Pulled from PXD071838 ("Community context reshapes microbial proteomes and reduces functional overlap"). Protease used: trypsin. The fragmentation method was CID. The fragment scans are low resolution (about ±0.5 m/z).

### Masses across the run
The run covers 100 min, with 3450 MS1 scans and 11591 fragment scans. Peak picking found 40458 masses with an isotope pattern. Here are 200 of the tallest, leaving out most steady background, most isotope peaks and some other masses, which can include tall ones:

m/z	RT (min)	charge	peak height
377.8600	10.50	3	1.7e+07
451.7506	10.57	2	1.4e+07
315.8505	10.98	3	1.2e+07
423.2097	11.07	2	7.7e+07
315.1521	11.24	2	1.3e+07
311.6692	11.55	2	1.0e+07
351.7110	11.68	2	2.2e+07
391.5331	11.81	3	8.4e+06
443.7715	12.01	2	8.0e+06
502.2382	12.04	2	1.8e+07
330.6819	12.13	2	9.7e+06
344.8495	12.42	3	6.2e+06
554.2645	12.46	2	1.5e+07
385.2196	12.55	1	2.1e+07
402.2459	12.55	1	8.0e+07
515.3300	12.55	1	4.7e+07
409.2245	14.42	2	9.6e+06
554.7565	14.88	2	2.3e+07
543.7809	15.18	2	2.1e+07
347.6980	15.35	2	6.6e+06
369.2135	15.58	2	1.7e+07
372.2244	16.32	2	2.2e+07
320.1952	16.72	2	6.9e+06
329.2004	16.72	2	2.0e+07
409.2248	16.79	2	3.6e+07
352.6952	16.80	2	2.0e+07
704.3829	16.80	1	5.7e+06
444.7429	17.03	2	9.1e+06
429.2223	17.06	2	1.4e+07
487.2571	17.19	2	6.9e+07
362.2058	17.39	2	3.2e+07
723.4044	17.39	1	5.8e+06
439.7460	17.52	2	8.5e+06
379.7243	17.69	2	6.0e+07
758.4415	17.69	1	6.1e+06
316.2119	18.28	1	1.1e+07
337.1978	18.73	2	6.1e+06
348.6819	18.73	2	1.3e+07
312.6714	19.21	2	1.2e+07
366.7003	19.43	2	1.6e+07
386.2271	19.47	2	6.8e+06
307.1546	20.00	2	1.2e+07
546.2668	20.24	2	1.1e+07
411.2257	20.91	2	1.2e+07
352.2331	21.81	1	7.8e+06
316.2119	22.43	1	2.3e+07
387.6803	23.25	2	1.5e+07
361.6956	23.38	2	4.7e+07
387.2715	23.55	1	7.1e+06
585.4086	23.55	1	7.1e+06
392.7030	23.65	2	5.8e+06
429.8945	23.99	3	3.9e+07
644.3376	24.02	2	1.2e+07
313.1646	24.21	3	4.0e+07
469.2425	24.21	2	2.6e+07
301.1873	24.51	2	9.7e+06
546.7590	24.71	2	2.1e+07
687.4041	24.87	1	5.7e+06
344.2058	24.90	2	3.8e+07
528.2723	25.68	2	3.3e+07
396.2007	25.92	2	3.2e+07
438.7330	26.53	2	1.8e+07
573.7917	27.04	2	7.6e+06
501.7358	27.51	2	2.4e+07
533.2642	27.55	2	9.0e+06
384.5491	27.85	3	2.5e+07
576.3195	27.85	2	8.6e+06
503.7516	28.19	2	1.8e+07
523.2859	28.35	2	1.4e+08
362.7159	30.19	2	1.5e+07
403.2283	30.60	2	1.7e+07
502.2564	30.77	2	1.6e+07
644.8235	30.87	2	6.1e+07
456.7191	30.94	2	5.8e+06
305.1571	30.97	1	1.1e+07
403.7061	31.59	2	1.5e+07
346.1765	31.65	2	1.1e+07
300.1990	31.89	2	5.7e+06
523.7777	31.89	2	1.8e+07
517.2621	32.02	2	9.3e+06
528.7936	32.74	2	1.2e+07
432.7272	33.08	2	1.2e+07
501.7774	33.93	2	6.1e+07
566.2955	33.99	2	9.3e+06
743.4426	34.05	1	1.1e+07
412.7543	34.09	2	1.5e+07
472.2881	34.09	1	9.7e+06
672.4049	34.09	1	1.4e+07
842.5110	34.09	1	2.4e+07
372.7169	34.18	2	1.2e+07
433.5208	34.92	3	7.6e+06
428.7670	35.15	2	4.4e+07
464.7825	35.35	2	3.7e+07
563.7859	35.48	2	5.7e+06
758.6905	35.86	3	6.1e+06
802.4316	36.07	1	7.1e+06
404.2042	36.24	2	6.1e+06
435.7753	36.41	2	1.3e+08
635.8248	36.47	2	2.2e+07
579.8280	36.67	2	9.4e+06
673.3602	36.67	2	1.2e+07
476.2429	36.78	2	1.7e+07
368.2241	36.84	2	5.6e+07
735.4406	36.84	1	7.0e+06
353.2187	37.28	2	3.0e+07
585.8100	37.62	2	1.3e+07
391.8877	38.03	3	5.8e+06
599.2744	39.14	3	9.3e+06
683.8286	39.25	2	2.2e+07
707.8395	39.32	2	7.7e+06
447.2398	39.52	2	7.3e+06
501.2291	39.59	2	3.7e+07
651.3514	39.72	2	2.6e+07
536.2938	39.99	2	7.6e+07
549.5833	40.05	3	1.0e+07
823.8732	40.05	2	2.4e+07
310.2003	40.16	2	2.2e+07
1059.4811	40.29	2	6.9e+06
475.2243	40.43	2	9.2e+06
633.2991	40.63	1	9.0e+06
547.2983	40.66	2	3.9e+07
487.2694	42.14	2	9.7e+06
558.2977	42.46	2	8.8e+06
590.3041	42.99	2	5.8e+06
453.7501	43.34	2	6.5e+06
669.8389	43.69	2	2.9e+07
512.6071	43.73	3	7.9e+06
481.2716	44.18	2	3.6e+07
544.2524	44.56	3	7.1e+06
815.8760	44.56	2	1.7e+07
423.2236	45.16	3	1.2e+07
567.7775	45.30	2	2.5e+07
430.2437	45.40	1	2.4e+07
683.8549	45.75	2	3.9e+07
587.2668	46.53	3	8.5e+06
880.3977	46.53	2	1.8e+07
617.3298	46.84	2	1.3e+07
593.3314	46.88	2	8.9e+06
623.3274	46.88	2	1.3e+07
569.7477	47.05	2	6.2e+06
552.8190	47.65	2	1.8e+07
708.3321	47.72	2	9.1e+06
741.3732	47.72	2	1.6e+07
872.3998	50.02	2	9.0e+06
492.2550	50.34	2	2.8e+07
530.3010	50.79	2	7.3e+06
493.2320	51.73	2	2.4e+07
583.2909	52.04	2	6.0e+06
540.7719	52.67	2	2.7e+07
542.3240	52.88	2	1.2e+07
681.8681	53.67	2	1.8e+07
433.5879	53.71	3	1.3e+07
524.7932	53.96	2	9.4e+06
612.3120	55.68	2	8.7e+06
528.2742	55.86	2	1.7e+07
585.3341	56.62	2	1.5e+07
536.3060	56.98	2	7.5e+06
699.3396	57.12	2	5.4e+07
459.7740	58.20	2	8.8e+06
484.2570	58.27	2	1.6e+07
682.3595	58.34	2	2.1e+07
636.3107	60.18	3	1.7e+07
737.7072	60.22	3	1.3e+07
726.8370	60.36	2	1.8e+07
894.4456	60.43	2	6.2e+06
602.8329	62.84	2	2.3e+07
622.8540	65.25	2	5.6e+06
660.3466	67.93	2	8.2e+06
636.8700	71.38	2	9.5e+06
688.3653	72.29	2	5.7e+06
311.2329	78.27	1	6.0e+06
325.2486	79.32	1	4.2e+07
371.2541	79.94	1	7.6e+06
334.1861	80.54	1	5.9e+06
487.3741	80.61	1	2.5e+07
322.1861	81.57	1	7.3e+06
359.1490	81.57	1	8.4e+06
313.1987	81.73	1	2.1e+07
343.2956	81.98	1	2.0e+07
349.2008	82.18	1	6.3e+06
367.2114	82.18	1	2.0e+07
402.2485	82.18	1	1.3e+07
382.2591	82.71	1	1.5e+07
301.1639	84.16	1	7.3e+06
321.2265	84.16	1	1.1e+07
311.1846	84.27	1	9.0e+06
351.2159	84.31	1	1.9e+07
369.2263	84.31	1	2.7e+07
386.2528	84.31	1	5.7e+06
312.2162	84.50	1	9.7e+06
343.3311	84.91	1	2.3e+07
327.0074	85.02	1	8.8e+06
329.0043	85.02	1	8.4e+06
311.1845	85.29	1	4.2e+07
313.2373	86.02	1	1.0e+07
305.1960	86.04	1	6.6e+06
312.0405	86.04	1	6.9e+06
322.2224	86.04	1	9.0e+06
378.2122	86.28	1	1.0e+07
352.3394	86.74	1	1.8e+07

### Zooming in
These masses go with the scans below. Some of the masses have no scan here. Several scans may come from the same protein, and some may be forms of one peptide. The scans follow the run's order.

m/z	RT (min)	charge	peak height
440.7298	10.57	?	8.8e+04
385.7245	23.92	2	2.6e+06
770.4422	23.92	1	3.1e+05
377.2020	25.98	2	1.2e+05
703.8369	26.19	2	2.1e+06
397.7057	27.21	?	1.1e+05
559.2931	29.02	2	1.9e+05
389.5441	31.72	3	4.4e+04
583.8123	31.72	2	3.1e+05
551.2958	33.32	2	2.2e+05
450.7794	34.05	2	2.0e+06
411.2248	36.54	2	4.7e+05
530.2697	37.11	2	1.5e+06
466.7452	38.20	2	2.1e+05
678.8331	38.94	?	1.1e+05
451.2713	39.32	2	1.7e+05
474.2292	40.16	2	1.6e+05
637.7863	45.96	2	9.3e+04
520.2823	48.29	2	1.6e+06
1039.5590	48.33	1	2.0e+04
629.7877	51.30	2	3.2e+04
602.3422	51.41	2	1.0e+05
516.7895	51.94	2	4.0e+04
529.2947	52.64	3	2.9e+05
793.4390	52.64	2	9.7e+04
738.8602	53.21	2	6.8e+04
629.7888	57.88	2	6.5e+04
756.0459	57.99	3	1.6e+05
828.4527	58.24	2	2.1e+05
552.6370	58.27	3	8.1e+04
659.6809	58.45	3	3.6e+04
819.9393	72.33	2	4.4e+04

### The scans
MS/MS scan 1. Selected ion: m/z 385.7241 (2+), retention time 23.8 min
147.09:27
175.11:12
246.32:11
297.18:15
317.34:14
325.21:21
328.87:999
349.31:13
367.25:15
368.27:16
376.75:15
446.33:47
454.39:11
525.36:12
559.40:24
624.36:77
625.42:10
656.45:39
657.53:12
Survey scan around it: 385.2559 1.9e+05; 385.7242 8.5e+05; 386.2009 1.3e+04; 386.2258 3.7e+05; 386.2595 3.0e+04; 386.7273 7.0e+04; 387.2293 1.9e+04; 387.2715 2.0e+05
Best match: GGPIEAVK
Estimated probability: 0.99
Alternative assignments: -
Peak assignments: y1 = 147.09, b4 = 325.21, y6²⁺ = 328.87, y4 = 446.33, b6 = 525.36, y5 = 559.40, b7 = 624.36, b7 iso1 = 625.42, y6 = 656.45, y6 iso1 = 657.53

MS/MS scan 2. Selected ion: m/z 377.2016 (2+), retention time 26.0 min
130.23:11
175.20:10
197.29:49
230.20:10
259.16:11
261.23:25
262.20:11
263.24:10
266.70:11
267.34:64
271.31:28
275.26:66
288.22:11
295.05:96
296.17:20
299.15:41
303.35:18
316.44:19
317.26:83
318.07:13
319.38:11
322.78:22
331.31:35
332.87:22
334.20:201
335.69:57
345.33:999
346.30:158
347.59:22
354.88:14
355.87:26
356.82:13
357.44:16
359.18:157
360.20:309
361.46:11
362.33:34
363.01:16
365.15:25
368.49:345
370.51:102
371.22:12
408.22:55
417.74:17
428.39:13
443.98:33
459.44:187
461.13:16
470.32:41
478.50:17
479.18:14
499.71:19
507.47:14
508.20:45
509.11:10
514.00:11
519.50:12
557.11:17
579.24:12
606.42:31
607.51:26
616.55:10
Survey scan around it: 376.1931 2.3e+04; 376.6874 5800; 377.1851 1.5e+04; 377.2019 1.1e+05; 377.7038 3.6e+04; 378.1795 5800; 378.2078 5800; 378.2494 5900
Best match: M(ox)FLAGAK
Estimated probability: 0.95
Alternative assignments: -
Peak assignments: a2 = 267.34, y3 = 275.26, b2 = 295.05, prec-H2O²⁺ = 368.49, b3 = 408.22, y5 = 459.44, y6 = 606.42

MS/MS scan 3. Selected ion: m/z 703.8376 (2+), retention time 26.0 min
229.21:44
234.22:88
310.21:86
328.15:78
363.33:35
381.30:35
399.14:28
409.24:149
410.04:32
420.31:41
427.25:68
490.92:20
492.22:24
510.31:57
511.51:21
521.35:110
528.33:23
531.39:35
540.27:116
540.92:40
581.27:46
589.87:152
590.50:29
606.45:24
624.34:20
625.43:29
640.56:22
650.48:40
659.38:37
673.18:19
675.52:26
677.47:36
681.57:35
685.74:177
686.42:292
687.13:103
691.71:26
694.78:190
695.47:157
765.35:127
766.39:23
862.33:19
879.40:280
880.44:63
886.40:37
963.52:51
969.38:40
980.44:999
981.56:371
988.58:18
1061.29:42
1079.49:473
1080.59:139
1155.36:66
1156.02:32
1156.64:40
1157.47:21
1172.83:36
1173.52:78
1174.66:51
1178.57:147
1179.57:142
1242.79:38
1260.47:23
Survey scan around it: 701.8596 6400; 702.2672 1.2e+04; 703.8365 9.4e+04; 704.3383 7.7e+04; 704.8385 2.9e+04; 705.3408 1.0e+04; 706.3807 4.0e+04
Best match: EVVVTNDETGESK
Estimated probability: 0.99
Alternative assignments: -
Peak assignments: b2 = 229.21, y2 = 234.22, b3-H2O = 310.21, b3 = 328.15, y3 = 363.33, b4-H2O = 409.24, b4-H2O iso1 = 410.04, y4 = 420.31, b4 = 427.25, y9²⁺ = 490.92, b5-H2O = 510.31, b5-H2O iso1 = 511.51, y5 = 521.35, b5 = 528.33, y10²⁺ = 540.27, y11²⁺ = 589.87, b6-H2O = 624.34, b6-NH3 = 625.43, prec-H2O²⁺ = 694.78, y7 = 765.35, y7 iso1 = 766.39, y8-NH3 = 862.33, y8 = 879.40, y8 iso1 = 880.44, b8 = 886.40, b9-H2O = 969.38, y9 = 980.44, y9 iso1 = 981.56, y10 = 1079.49, y10 iso1 = 1080.59, b11-NH3 = 1156.64, b11-NH3 iso1 = 1157.47, b11 = 1173.52, b11 iso1 = 1174.66, y11 = 1178.57

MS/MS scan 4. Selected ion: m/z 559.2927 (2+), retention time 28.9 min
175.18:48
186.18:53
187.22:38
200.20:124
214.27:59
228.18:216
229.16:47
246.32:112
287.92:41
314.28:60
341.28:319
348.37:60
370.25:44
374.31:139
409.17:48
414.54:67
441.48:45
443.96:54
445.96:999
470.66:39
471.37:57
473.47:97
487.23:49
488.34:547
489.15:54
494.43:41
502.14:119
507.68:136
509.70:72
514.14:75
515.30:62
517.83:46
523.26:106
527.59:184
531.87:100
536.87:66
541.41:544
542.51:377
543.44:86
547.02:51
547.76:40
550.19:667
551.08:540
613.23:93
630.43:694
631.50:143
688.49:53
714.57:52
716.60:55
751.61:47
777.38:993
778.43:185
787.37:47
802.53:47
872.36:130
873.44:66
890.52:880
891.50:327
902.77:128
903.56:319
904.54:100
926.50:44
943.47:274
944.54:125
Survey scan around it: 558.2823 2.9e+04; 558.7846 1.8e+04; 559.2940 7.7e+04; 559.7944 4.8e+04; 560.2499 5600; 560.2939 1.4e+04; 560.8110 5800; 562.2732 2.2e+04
Best match: NIIM(ox)AANQAR
Estimated probability: 0.99
Alternative assignments: -
Peak assignments: y1 = 175.18, a2 = 200.20, b2 = 228.18, y2 = 246.32, b3 = 341.28, y3 = 374.31, y8²⁺ = 445.96, y4 or b4 = 488.34, prec-H2O²⁺ = 550.19, y6 = 630.43, y6 iso1 = 631.50, y7 = 777.38, y7 iso1 = 778.43, b8 = 872.36, y8 = 890.52, y8 iso1 = 891.50, b9-NH3 = 926.50, b9 = 943.47, b9 iso1 = 944.54

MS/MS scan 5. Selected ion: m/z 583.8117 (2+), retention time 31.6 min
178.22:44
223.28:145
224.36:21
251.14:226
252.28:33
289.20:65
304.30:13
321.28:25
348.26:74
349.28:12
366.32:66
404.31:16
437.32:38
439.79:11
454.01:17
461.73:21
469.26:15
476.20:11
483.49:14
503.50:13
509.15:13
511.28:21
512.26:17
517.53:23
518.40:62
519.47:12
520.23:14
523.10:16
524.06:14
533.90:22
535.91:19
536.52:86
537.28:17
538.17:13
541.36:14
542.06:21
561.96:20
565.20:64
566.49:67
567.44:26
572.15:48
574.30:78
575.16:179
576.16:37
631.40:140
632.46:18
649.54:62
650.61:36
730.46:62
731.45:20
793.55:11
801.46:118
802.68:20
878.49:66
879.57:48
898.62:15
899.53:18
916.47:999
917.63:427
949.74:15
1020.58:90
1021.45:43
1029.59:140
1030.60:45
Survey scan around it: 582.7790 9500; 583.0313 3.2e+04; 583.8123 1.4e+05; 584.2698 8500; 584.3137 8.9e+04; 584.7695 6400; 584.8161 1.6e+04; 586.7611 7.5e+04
Best match: HIDAVLNDAAK
Estimated probability: 0.99
Alternative assignments: -
Peak assignments: a2 = 223.28, b2 = 251.14, y3 = 289.20, b3-H2O = 348.26, b3 = 366.32, y4 = 404.31, b4 = 437.32, b5 = 536.52, prec-H2O²⁺ = 575.16, y6 = 631.40, y6 iso1 = 632.46, b6 = 649.54, y7 = 730.46, y7 iso1 = 731.45, y8 = 801.46, b8 = 878.49, y9 = 916.47, y9 iso1 = 917.63, b10 = 1020.58, b10 iso1 = 1021.45, y10 = 1029.59, y10 iso1 = 1030.60

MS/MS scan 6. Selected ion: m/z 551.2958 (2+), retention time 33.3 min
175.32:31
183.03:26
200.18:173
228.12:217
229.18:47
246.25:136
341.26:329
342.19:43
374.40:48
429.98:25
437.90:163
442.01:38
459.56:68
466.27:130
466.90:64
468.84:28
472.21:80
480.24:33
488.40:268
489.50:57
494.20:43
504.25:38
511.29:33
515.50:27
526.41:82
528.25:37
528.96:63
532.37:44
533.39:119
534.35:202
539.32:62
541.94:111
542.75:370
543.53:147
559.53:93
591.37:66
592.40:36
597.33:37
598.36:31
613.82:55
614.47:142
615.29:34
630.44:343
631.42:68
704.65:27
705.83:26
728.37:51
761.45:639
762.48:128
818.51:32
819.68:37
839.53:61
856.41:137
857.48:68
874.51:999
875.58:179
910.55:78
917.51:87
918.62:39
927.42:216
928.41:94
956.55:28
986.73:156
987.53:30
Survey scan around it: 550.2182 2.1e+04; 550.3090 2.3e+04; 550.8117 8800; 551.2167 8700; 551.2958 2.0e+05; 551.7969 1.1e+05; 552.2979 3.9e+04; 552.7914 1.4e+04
Against scan 4, this peptide measures about 15.99 Da lighter. Shared peaks include that scan's b2, b3, y1, y2, y3 and y6. Shifted by that mass, divided by the ion's charge: that scan's b8 to 856.41, b9 to 927.42, y7 to 761.45, y8 to 874.51, y8²⁺ to 437.90.
Best match: NIIMAANQAR
Estimated probability: 0.99
Alternative assignments: -
Peak assignments: y1 = 175.32, a2 = 200.18, b2 = 228.12, y2 = 246.25, b3 = 341.26, y3 = 374.40, y8²⁺ = 437.90, b4 = 472.21, y4 = 488.40, y4 iso1 = 489.50, b5-NH3 = 526.41, prec-H2O²⁺ = 542.75, y5 = 559.53, b6-NH3 = 597.33, b6 = 614.47, b6 iso1 = 615.29, y6 = 630.44, y6 iso1 = 631.42, b7 = 728.37, y7 = 761.45, y7 iso1 = 762.48, b8-NH3 = 839.53, b8 = 856.41, y8 = 874.51, y8 iso1 = 875.58, b9-NH3 = 910.55, b9 = 927.42, b9 iso1 = 928.41

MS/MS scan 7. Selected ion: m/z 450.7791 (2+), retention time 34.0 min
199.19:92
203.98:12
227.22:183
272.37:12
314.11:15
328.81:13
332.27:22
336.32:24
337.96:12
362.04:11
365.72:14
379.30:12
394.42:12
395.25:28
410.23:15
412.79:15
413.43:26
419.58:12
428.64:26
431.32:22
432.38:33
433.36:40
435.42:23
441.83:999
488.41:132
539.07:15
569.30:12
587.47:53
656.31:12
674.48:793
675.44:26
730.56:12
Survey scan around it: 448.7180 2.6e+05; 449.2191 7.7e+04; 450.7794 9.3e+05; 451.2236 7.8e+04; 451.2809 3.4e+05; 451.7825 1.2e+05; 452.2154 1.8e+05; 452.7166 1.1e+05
Best match: ILSVGVNAK
Estimated probability: 0.95
Alternative assignments: -
Peak assignments: a2 = 199.19, b2 = 227.22, y3 = 332.27, b4-H2O = 395.25, b4 = 413.43, y4 = 431.32, prec-H2O²⁺ = 441.83, y5 = 488.41, y6 = 587.47, y7 = 674.48, y7 iso1 = 675.44

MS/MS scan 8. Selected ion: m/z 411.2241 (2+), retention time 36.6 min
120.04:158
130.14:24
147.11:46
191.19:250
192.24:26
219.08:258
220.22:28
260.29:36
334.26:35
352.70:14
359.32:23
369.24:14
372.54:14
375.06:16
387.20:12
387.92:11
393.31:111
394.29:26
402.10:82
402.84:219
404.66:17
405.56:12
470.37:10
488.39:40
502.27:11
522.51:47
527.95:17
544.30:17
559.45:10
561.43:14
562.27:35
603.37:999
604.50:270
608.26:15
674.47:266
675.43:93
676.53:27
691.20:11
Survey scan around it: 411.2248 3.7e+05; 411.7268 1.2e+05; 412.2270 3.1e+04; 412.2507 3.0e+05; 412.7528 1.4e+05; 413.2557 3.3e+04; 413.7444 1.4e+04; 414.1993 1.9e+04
Best match: FADEVIK
Estimated probability: 0.99
Alternative assignments: -
Peak assignments: y1-NH3 = 130.14, y1 = 147.11, a2 = 191.19, b2 = 219.08, y2 = 260.29, b3 = 334.26, y3 = 359.32, prec-H2O²⁺ = 402.10, y4 = 488.39, b5 = 562.27, y5 = 603.37, y5 iso1 = 604.50, y6 = 674.47, b6 = 675.43, b6 iso1 = 676.53

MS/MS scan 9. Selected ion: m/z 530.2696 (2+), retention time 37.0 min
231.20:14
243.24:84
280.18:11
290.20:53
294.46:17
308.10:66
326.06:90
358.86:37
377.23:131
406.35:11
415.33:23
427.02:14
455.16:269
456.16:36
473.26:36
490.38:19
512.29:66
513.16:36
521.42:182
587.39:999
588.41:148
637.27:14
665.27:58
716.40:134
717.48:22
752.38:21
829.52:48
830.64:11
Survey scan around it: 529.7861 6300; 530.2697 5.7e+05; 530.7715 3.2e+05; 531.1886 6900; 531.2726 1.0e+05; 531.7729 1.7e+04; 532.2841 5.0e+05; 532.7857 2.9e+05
Best match: ETIEPLSDR
Estimated probability: 0.99
Alternative assignments: -
Peak assignments: b2 = 231.20, y2 = 290.20, y6²⁺ = 358.86, y3 = 377.23, y7²⁺ = 415.33, b4-H2O = 455.16, b4-H2O iso1 = 456.16, prec-H2O²⁺ = 521.42, y5 = 587.39, y5 iso1 = 588.41, b6-H2O = 665.27, y6 = 716.40, y6 iso1 = 717.48, b7-H2O = 752.38, y7 = 829.52, y7 iso1 = 830.64

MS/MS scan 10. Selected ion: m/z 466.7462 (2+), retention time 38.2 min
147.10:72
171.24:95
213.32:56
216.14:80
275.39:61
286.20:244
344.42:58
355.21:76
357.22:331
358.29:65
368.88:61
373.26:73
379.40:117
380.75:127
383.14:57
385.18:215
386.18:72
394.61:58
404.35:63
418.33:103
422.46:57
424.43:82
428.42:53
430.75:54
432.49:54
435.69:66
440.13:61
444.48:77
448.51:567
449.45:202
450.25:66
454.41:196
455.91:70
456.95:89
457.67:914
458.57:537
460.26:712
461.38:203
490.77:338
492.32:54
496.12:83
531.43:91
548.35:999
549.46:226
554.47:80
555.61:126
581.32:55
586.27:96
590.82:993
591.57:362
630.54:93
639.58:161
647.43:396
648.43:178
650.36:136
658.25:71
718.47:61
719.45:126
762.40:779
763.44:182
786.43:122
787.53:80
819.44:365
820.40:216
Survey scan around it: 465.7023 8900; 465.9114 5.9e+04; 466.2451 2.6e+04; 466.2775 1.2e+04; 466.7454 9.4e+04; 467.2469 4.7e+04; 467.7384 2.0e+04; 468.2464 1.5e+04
Best match: LGDVSWQK
Estimated probability: 0.99
Alternative assignments: -
Peak assignments: y1 = 147.10, b2 = 171.24, b3 = 286.20, b4 = 385.18, b4 iso1 = 386.18, prec-H2O²⁺ = 457.67, y4 = 548.35, y4 iso1 = 549.46, y5 = 647.43, y5 iso1 = 648.43, b6 = 658.25, y6 = 762.40, y6 iso1 = 763.44, b7 = 786.43, b7 iso1 = 787.53, y7 = 819.44, y7 iso1 = 820.40

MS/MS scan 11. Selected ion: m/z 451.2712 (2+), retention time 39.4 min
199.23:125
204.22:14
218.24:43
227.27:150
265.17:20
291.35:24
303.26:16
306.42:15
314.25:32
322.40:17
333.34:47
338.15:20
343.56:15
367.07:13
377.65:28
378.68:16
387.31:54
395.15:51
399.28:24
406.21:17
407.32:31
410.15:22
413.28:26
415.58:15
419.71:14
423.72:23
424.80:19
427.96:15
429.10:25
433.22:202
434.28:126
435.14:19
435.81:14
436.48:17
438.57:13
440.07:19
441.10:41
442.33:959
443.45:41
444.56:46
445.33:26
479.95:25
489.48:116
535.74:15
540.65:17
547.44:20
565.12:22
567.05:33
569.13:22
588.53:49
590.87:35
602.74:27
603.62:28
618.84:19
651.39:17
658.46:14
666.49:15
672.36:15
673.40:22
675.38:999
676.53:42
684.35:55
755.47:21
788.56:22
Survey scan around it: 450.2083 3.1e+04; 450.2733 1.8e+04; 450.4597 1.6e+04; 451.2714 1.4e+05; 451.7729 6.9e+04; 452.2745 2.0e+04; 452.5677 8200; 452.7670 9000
Best match: ILSVGVN(deam)AK
Estimated probability: 0.99
Alternative assignments: -
Peak assignments: a2 = 199.23, y2 = 218.24, b2 = 227.27, b3 = 314.25, y3 = 333.34, b4 = 413.28, prec-H2O²⁺ = 442.33, y5 = 489.48, y6 = 588.53, y7 = 675.38, y7 iso1 = 676.53, b7 = 684.35, b8 = 755.47, y8 = 788.56

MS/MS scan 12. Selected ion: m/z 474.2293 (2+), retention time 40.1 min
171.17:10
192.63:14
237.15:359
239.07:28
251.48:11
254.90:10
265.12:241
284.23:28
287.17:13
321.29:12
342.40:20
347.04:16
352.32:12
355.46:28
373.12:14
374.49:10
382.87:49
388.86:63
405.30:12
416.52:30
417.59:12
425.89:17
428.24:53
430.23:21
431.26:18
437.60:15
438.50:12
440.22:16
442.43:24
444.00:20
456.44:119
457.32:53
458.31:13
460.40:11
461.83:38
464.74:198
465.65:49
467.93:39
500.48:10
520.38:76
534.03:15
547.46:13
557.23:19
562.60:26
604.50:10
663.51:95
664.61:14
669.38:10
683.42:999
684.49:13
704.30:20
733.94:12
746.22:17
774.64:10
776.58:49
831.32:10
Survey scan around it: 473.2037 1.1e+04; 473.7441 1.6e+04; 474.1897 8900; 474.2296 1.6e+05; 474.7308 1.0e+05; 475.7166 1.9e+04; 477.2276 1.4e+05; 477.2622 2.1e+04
Best match: TYYFEPK
Estimated probability: 0.90
Alternative assignments: -
Peak assignments: a2 = 237.15, b2 = 265.12, y5²⁺ = 342.40, b3 = 428.24, prec-H2O²⁺ = 464.74, y4 = 520.38, y5 = 683.42, y5 iso1 = 684.49

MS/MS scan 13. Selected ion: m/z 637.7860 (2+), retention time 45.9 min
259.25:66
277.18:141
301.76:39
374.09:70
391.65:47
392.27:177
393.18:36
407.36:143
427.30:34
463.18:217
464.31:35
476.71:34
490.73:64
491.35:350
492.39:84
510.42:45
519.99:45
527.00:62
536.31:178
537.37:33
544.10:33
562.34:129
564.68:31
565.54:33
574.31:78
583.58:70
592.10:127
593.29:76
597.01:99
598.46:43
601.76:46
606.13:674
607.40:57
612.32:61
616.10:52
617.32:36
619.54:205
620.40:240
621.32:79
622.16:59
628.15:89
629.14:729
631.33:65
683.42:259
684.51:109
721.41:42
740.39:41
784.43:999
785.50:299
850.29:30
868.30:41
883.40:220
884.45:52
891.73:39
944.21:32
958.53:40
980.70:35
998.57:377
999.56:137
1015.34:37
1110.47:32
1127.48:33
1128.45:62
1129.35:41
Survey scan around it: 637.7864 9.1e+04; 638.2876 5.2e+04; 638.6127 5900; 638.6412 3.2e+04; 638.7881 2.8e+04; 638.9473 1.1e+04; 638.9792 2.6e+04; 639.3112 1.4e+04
Best match: M(ox)EDVTFEM(ox)LK
Estimated probability: 0.99
Alternative assignments: -
Peak assignments: b2-H2O = 259.25, b2 = 277.18, b3-H2O = 374.09, b3 = 392.27, b3 iso1 = 393.18, y3 = 407.36, a4 = 463.18, b4 = 491.35, b4 iso1 = 492.39, y4 = 536.31, y4 iso1 = 537.37, b5-H2O = 574.31, prec-H2O²⁺ = 629.14, y5 = 683.42, y5 iso1 = 684.51, b6-H2O = 721.41, y6 = 784.43, y6 iso1 = 785.50, b7 = 868.30, y7 = 883.40, y7 iso1 = 884.45, y8 = 998.57, y8 iso1 = 999.56, b8 = 1015.34, b9-H2O = 1110.47, b9 = 1128.45, b9 iso1 = 1129.35

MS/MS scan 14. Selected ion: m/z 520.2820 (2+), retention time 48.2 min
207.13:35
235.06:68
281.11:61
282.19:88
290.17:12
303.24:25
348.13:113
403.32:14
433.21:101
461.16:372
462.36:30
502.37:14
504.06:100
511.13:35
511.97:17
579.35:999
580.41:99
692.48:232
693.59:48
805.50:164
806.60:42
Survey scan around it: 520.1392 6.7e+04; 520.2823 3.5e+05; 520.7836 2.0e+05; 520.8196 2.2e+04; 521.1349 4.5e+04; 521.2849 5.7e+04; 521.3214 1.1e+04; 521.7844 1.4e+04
Best match: AYLIPYGSR
Estimated probability: 0.90
Alternative assignments: -
Peak assignments: a2 = 207.13, b2 = 235.06, y5-H2O²⁺ = 281.11, b3 = 348.13, a4 = 433.21, b4 = 461.16, b4 iso1 = 462.36, prec-H2O²⁺ = 511.13, y5 = 579.35, y5 iso1 = 580.41, y6 = 692.48, y6 iso1 = 693.59, y7 = 805.50, y7 iso1 = 806.60

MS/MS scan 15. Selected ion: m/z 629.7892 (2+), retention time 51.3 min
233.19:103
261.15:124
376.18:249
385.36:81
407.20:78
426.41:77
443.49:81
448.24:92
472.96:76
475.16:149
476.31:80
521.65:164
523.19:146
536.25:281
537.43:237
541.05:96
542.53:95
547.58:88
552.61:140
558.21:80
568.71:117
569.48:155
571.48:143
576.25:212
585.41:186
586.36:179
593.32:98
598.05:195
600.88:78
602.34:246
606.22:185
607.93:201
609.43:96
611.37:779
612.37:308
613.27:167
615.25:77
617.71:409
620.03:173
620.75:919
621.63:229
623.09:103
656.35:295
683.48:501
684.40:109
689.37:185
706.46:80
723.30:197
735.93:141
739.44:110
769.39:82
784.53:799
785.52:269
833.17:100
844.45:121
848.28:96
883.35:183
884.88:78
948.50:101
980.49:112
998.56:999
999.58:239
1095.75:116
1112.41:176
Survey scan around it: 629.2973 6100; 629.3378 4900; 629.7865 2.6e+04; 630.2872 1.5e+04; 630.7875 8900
Relative to scan 13, this peptide measures about 15.99 Da lighter. Recurring here: scan 13's y3, y4, y5, y6, y7 and y8. Shifted by that mass: scan 13's b2 to 261.15, b3 to 376.18, b4 to 475.16, b9 to 1112.41.
Best match: MEDVTFEM(ox)LK
Estimated probability: 0.99
Alternative assignments: -
Peak assignments: a2 = 233.19, b2 = 261.15, b3 = 376.18, y3 = 407.20, b4 = 475.16, y4 = 536.25, b5-H2O = 558.21, b5 = 576.25, prec-H2O²⁺ = 620.75, y5 = 683.48, y5 iso1 = 684.40, b6 = 723.30, y6 = 784.53, y6 iso1 = 785.52, y7 = 883.35, y8-H2O = 980.49, y8 = 998.56, y8 iso1 = 999.58, b9 = 1112.41

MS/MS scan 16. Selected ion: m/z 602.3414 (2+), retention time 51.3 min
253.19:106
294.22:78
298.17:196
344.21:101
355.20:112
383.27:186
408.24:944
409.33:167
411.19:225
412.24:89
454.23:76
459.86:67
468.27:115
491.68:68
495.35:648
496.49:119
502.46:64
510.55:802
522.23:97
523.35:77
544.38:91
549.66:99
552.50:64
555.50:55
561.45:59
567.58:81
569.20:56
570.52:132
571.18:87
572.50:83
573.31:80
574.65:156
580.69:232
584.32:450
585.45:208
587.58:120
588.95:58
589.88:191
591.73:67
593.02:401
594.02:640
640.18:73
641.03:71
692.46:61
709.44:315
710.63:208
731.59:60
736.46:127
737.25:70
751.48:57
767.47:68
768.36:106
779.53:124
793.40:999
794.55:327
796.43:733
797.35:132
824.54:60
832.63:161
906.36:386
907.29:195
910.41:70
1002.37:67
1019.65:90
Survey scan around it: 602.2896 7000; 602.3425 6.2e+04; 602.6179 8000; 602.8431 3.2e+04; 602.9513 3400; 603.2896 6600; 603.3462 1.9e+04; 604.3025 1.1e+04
Best match: ALLLGQLSNM(ox)K
Estimated probability: 0.99
Alternative assignments: -
Peak assignments: y2 = 294.22, b3 = 298.17, a4 = 383.27, y3 = 408.24, y3 iso1 = 409.33, b4 = 411.19, b4 iso1 = 412.24, b5 = 468.27, y4 = 495.35, y4 iso1 = 496.49, y9²⁺ = 510.55, prec-H2O²⁺ = 593.02, b7-NH3 = 692.46, b7 = 709.44, y6 = 736.46, b8-NH3 = 779.53, y7 = 793.40, y7 iso1 = 794.55, b8 = 796.43, b8 iso1 = 797.35, y8 = 906.36, y8 iso1 = 907.29, b9 = 910.41, y9-NH3 = 1002.37, y9 = 1019.65

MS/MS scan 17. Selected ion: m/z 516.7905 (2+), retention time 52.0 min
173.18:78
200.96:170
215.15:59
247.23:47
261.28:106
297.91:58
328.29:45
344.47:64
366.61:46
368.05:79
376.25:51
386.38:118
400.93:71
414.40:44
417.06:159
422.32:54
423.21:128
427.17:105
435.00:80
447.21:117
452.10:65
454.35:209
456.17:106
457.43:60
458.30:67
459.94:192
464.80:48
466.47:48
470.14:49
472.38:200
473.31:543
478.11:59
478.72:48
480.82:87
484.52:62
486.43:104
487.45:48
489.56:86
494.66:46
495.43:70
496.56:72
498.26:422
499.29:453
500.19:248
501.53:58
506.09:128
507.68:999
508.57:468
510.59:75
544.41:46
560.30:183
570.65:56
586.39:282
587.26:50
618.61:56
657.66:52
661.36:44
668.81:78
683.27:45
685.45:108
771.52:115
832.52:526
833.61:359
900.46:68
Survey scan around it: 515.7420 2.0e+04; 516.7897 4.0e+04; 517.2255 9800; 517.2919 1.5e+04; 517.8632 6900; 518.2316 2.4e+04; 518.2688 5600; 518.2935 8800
Best match: TVFVLPNN(deam)K
Estimated probability: 0.60
Alternative assignments: TVFVLPN(deam)NK (prob. 0.40)
The doubt is over which residue is modified.
Peak assignments (top candidate): a2 = 173.18, y3 = 376.25, y7²⁺ = 417.06, b4 = 447.21, y4-NH3 = 456.17, y4 = 473.31, prec-H2O²⁺ = 507.68, b5 = 560.30, y5 = 586.39, y5 iso1 = 587.26, y6 = 685.45, b7 = 771.52, y7 = 832.52, y7 iso1 = 833.61

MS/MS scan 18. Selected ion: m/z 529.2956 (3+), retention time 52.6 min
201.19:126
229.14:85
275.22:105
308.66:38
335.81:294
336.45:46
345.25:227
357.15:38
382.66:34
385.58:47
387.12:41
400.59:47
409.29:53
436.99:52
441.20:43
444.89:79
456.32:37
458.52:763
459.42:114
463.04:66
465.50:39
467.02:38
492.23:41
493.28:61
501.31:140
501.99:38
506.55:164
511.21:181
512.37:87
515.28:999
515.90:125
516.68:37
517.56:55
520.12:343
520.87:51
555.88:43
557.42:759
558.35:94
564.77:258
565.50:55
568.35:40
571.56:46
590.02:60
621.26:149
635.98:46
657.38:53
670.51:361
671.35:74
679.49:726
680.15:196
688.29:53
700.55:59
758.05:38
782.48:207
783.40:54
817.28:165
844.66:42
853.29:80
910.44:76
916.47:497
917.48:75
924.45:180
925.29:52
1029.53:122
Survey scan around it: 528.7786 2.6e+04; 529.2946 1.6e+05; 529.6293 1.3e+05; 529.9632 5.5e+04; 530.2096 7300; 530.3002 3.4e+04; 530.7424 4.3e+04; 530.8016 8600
Best match: DLSEDKEVIVIPTK
Estimated probability: 0.99
Alternative assignments: -
Peak assignments: a2 = 201.19, b2 = 229.14, y6²⁺ or b6-H2O²⁺ = 335.81, y3 = 345.25, b7²⁺ = 409.29, y4 or b8²⁺ = 458.52, b9-H2O²⁺ = 506.55, b9²⁺ = 515.28, y5 = 557.42, y5 iso1 = 558.35, b10²⁺ = 564.77, y10²⁺ = 571.56, b11²⁺ = 621.26, y11²⁺ = 635.98, y6 = 670.51, y12²⁺ = 679.49, b6 = 688.29, b7 = 817.28, b8 = 916.47, b8 iso1 = 917.48, b9 = 1029.53

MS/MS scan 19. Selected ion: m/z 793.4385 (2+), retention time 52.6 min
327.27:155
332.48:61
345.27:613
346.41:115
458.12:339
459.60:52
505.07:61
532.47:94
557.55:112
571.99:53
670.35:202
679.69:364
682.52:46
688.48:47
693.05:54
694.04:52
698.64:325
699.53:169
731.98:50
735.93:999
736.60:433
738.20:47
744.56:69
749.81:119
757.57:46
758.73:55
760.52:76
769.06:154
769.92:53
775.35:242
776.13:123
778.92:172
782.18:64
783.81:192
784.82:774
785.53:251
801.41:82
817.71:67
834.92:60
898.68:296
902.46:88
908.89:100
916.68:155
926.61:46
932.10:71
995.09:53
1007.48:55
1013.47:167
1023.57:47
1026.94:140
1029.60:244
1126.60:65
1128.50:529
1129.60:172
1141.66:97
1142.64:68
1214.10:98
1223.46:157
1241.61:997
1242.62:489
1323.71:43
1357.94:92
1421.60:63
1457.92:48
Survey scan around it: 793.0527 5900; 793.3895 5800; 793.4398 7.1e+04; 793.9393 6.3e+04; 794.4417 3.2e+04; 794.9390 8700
The same neutral mass as scan 18, in a different charge state and at about the same time. Recurring here: scan 18's b6, b9, y3, y5 and y12²⁺.
Best match: DLSEDKEVIVIPTK
Estimated probability: 0.99
Alternative assignments: -
Peak assignments: y3-H2O = 327.27, y3 = 345.27, y4 = 458.12, y5 = 557.55, y6 or b6-H2O = 670.35, y12²⁺ = 679.69, b6 = 688.48, y13²⁺ = 735.93, prec-H2O²⁺ = 784.82, y8 = 898.68, b9 = 1029.60, b10 = 1128.50, b10 iso1 = 1129.60, y10 = 1141.66, y10 iso1 = 1142.64, b11-H2O = 1223.46, b11 = 1241.61, b11 iso1 = 1242.62, y12 = 1357.94, b13-H2O = 1421.60

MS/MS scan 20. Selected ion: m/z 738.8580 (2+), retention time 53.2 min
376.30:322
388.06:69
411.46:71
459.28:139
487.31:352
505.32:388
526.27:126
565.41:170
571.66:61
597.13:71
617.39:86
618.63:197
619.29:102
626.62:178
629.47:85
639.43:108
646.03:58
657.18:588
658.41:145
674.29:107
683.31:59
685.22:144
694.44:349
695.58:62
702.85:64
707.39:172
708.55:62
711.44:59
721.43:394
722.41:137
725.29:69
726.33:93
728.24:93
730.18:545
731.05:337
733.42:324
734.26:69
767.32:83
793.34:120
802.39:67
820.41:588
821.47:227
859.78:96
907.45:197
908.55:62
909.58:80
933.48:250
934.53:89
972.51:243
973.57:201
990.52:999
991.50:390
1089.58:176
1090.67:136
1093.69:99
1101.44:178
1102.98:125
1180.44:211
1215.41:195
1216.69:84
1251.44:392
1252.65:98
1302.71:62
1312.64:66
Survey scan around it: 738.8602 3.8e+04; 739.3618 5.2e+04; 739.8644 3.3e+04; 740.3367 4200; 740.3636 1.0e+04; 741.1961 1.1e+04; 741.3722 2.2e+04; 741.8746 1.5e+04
Best match: GGMAAVGLSDIENSR
Estimated probability: 0.99
Alternative assignments: -
Peak assignments: y3 = 376.30, b5 = 388.06, a6 = 459.28, b6 = 487.31, y4 = 505.32, b7-H2O = 526.27, b8-H2O = 639.43, b9-H2O = 726.33, prec-H2O²⁺ = 730.18, y6 = 733.42, y6 iso1 = 734.26, y7-H2O = 802.39, y7 = 820.41, y7 iso1 = 821.47, y8 = 933.48, y8 iso1 = 934.53, b11 = 972.51, y9 = 990.52, y9 iso1 = 991.50, y10 = 1089.58, y10 iso1 = 1090.67, b12 = 1101.44, b14 = 1302.71

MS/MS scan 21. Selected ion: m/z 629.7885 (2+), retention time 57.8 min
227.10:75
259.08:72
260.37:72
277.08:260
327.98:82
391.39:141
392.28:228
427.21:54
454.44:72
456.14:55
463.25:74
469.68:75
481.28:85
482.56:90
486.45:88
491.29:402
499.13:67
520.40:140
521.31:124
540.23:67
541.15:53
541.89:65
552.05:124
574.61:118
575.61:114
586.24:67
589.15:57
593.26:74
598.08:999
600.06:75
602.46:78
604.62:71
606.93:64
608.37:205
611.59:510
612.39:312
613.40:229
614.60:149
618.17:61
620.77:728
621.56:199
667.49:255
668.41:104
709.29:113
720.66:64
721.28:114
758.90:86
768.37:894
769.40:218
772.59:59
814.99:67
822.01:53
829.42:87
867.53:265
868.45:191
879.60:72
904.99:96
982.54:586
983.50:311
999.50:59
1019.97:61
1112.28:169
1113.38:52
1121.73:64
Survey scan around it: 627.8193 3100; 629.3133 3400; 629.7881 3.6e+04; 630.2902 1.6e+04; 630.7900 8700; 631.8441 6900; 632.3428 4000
Relative to scan 13, the neutral mass is about 15.99 Da lighter. Shared peaks include scan 13's b2, b3, b4 and b7. Shifted by that mass: that scan's b8 to 999.50, y3 to 391.39, y4 to 520.40, y5 to 667.49, y6 to 768.37.
Best match: M(ox)EDVTFEMLK
Estimated probability: 0.99
Alternative assignments: -
Peak assignments: b2-H2O = 259.08, y2 = 260.37, b2 = 277.08, y3 = 391.39, b3 = 392.28, a4 = 463.25, b4 = 491.29, y4 = 520.40, prec-H2O²⁺ = 620.77, y5 = 667.49, y5 iso1 = 668.41, y6 = 768.37, y6 iso1 = 769.40, y7 = 867.53, b7 = 868.45, y8 = 982.54, y8 iso1 = 983.50, b8 = 999.50

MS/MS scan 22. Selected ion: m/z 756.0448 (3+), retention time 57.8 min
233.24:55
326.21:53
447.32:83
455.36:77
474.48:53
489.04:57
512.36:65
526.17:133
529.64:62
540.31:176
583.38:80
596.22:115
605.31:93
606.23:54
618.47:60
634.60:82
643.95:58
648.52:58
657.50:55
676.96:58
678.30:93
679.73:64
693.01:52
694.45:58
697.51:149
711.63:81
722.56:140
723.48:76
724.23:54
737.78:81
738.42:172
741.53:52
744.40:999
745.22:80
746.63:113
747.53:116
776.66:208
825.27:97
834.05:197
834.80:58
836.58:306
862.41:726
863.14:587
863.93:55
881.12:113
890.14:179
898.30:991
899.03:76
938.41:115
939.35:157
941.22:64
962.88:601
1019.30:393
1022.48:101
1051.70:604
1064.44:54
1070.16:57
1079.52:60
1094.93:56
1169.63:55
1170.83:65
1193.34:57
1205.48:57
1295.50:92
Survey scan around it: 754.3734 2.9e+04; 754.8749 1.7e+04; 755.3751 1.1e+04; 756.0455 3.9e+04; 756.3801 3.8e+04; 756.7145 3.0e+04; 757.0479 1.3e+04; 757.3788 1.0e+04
Best match: QTIEAGDELTEGSVNPHDLLK
Estimated probability: 0.99
Alternative assignments: -
Peak assignments: b3-NH3 = 326.21, b4-NH3 = 455.36, y10²⁺ = 540.31, b6-NH3 = 583.38, y11²⁺ = 605.31, b13-H2O²⁺ = 657.50, b7-H2O = 697.51, y6 = 722.56, y6 iso1 = 723.48, y14²⁺ = 776.66, y15-H2O²⁺ = 825.27, y15²⁺ = 834.05, y7 = 836.58, y16²⁺ = 862.41, b17-H2O²⁺ = 881.12, b17²⁺ = 890.14, y17²⁺ = 898.30, b18-H2O²⁺ = 938.41, y18²⁺ = 962.88, y19²⁺ = 1019.30, y9 = 1022.48, b20-H2O²⁺ = 1051.70, y10 = 1079.52, b11-H2O = 1169.63

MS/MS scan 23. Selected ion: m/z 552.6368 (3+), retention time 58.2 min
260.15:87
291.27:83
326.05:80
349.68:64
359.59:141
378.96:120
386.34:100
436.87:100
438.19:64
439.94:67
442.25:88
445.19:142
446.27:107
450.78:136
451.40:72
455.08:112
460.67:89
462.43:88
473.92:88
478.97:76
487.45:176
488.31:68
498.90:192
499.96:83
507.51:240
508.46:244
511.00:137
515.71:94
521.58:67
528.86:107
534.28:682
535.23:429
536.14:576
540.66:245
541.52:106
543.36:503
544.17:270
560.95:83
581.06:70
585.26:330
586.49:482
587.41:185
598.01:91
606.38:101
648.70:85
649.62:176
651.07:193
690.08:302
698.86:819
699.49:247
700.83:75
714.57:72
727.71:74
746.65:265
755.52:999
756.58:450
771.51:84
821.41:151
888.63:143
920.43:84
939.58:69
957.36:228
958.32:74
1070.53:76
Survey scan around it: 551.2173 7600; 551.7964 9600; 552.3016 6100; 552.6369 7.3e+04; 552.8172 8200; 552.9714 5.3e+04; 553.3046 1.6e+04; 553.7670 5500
Best match: QAGVVDSGGEGLVQVLK
Estimated probability: 0.99
Alternative assignments: -
Peak assignments: y2 = 260.15, y7²⁺ = 378.96, b9²⁺ = 386.34, b5-NH3 = 438.19, b10²⁺ = 450.78, y4 = 487.45, y4 iso1 = 488.31, b12²⁺ = 536.14, b13²⁺ = 585.26, y5 = 586.49, y5 iso1 = 587.41, b14²⁺ = 649.62, y13²⁺ = 651.07, b15-H2O²⁺ = 690.08, b15²⁺ = 698.86, y6 = 699.49, y14²⁺ = 700.83, b8 = 714.57, b16-H2O²⁺ = 746.65, b16²⁺ = 755.52, b9 = 771.51, b11-H2O = 939.58, b11 = 957.36, b11 iso1 = 958.32, b12 = 1070.53

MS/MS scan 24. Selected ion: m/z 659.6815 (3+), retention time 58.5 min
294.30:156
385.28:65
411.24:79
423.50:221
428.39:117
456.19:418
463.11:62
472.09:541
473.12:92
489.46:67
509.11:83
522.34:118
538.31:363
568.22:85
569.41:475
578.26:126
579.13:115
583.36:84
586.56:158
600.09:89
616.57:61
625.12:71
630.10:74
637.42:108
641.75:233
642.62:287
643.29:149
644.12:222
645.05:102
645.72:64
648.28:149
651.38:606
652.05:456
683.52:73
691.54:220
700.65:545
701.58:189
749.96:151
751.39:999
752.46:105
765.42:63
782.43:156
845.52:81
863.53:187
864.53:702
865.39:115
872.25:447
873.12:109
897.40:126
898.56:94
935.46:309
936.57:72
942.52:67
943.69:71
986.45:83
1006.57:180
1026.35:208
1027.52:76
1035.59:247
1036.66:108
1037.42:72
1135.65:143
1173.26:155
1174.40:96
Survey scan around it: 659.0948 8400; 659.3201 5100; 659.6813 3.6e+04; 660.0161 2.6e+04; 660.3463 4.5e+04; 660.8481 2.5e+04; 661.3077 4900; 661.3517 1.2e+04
Best match: YADEVLDKTPEM(ox)LPVLK
Estimated probability: 0.99
Alternative assignments: -
Peak assignments: y7²⁺ = 423.50, y4 = 456.19, y8²⁺ = 472.09, y9²⁺ = 522.34, y5 = 569.41, b5 = 578.26, y10²⁺ = 586.56, y11²⁺ = 644.12, b6 or y12-H2O²⁺ = 691.54, y12²⁺ = 700.65, y13²⁺ = 749.96, y7 = 845.52, y15²⁺ = 872.25, y8 = 942.52, b9 = 1035.59, b9 iso1 = 1036.66

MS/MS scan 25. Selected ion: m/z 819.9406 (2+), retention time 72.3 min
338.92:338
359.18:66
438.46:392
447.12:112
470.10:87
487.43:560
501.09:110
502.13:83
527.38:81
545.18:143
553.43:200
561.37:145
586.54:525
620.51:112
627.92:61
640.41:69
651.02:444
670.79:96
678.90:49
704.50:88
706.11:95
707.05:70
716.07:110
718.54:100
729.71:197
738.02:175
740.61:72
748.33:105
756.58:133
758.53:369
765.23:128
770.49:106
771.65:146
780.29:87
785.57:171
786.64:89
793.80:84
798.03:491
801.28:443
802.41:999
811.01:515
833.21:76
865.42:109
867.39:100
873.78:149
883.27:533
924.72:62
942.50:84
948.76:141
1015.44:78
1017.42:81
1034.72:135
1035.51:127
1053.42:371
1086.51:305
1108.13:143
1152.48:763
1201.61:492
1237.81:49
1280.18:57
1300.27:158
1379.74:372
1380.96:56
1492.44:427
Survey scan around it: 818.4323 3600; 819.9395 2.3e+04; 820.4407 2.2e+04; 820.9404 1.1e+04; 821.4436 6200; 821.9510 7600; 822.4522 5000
Relative to scan 23, the neutral mass is about 17.02 Da lighter. Recurring here: scan 23's y4, y5 and y13²⁺. Shifted by that mass: scan 23's b12 to 1053.42.
Best match: (pyro)-QAGVVDSGGEGLVQVLK
Estimated probability: 0.99
Alternative assignments: -
Peak assignments: b4 = 338.92, y3 = 359.18, b5 = 438.46, y4 = 487.43, b6 = 553.43, y5 = 586.54, b7 = 640.41, y13²⁺ = 651.02, y7 = 756.58, prec-H2O²⁺ = 811.01, b10-H2O = 865.42, y8-H2O = 867.39, b10 = 883.27, y9-H2O = 924.72, y9 = 942.50, b12 = 1053.42, y11 = 1086.51, b13 = 1152.48, y12 = 1201.61, b15 = 1379.74

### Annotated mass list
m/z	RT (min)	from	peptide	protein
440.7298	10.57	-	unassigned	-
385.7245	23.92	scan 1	GGPIEAVK	rpoC
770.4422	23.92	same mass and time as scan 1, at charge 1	GGPIEAVK	rpoC
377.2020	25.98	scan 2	M(ox)FLAGAK	DhaL domain-containing protein (A0A1M5ZGR2)
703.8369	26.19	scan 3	EVVVTNDETGESK	rpoC
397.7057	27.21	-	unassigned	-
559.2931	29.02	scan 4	NIIM(ox)AANQAR	DhaL domain-containing protein (A0A1M5ZGR2)
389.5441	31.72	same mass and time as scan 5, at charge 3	HIDAVLNDAAK	DhaL domain-containing protein (A0A1M5ZGR2)
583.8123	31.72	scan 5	HIDAVLNDAAK	DhaL domain-containing protein (A0A1M5ZGR2)
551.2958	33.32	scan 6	NIIMAANQAR	DhaL domain-containing protein (A0A1M5ZGR2)
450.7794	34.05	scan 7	ILSVGVNAK	rpoC
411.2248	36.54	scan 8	FADEVIK	DhaL domain-containing protein (A0A1M5ZGR2)
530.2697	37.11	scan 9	ETIEPLSDR	rpoC
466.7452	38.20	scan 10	LGDVSWQK	Lyzozyme M1 (1,4-beta-N-acetylmuramidase), GH25 family (A0A1M6BYF4)
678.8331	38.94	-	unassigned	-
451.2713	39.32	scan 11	ILSVGVN(deam)AK	rpoC
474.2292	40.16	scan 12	TYYFEPK	Lyzozyme M1 (1,4-beta-N-acetylmuramidase), GH25 family (A0A1M6BYF4)
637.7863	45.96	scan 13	M(ox)EDVTFEM(ox)LK	DhaL domain-containing protein (A0A1M5ZGR2)
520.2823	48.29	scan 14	AYLIPYGSR	rpoC
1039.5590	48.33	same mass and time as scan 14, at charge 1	AYLIPYGSR	rpoC
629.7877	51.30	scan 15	MEDVTFEM(ox)LK	DhaL domain-containing protein (A0A1M5ZGR2)
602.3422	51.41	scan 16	ALLLGQLSNM(ox)K	DhaL domain-containing protein (A0A1M5ZGR2)
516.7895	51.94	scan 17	TVFVLPNN(deam)K (site uncertain)	DhaL domain-containing protein (A0A1M5ZGR2)
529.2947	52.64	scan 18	DLSEDKEVIVIPTK	DhaL domain-containing protein (A0A1M5ZGR2)
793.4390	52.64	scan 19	DLSEDKEVIVIPTK	DhaL domain-containing protein (A0A1M5ZGR2)
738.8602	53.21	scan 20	GGMAAVGLSDIENSR	Lyzozyme M1 (1,4-beta-N-acetylmuramidase), GH25 family (A0A1M6BYF4)
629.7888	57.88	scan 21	M(ox)EDVTFEMLK	DhaL domain-containing protein (A0A1M5ZGR2)
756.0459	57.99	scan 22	QTIEAGDELTEGSVNPHDLLK	rpoC
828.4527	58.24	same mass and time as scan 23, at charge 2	QAGVVDSGGEGLVQVLK	DhaL domain-containing protein (A0A1M5ZGR2)
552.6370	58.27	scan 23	QAGVVDSGGEGLVQVLK	DhaL domain-containing protein (A0A1M5ZGR2)
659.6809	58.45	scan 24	YADEVLDKTPEM(ox)LPVLK	DhaL domain-containing protein (A0A1M5ZGR2)
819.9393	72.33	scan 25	(pyro)-QAGVVDSGGEGLVQVLK	DhaL domain-containing protein (A0A1M5ZGR2)

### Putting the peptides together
- Scans 1, 3, 7, 9, 11, 14 and 22: 6 peptides of DNA-directed RNA polymerase subunit beta' (rpoC, A0A1M5ZRN0, Butyrivibrio fibrisolvens). These scans cover residues 837-845, 878-894, 997-1018 and 1025-1045 of its 1242 residues.
- Scans 2, 4, 5, 6, 8, 13, 15, 16, 17, 18, 19, 21, 23, 24 and 25: 10 peptides of DhaL domain-containing protein (SAMN02745229_02239, A0A1M5ZGR2, Butyrivibrio fibrisolvens). These scans cover residues 14-20, 158-198, 295-305, 360-370, 445-477 and 548-557 of its 613 residues.
- Scans 10, 12 and 20: 3 peptides of Lyzozyme M1 (1,4-beta-N-acetylmuramidase), GH25 family (SAMN02745229_03251, A0A1M6BYF4, Butyrivibrio fibrisolvens). These scans cover residues 175-182, 289-303 and 406-412 of its 612 residues.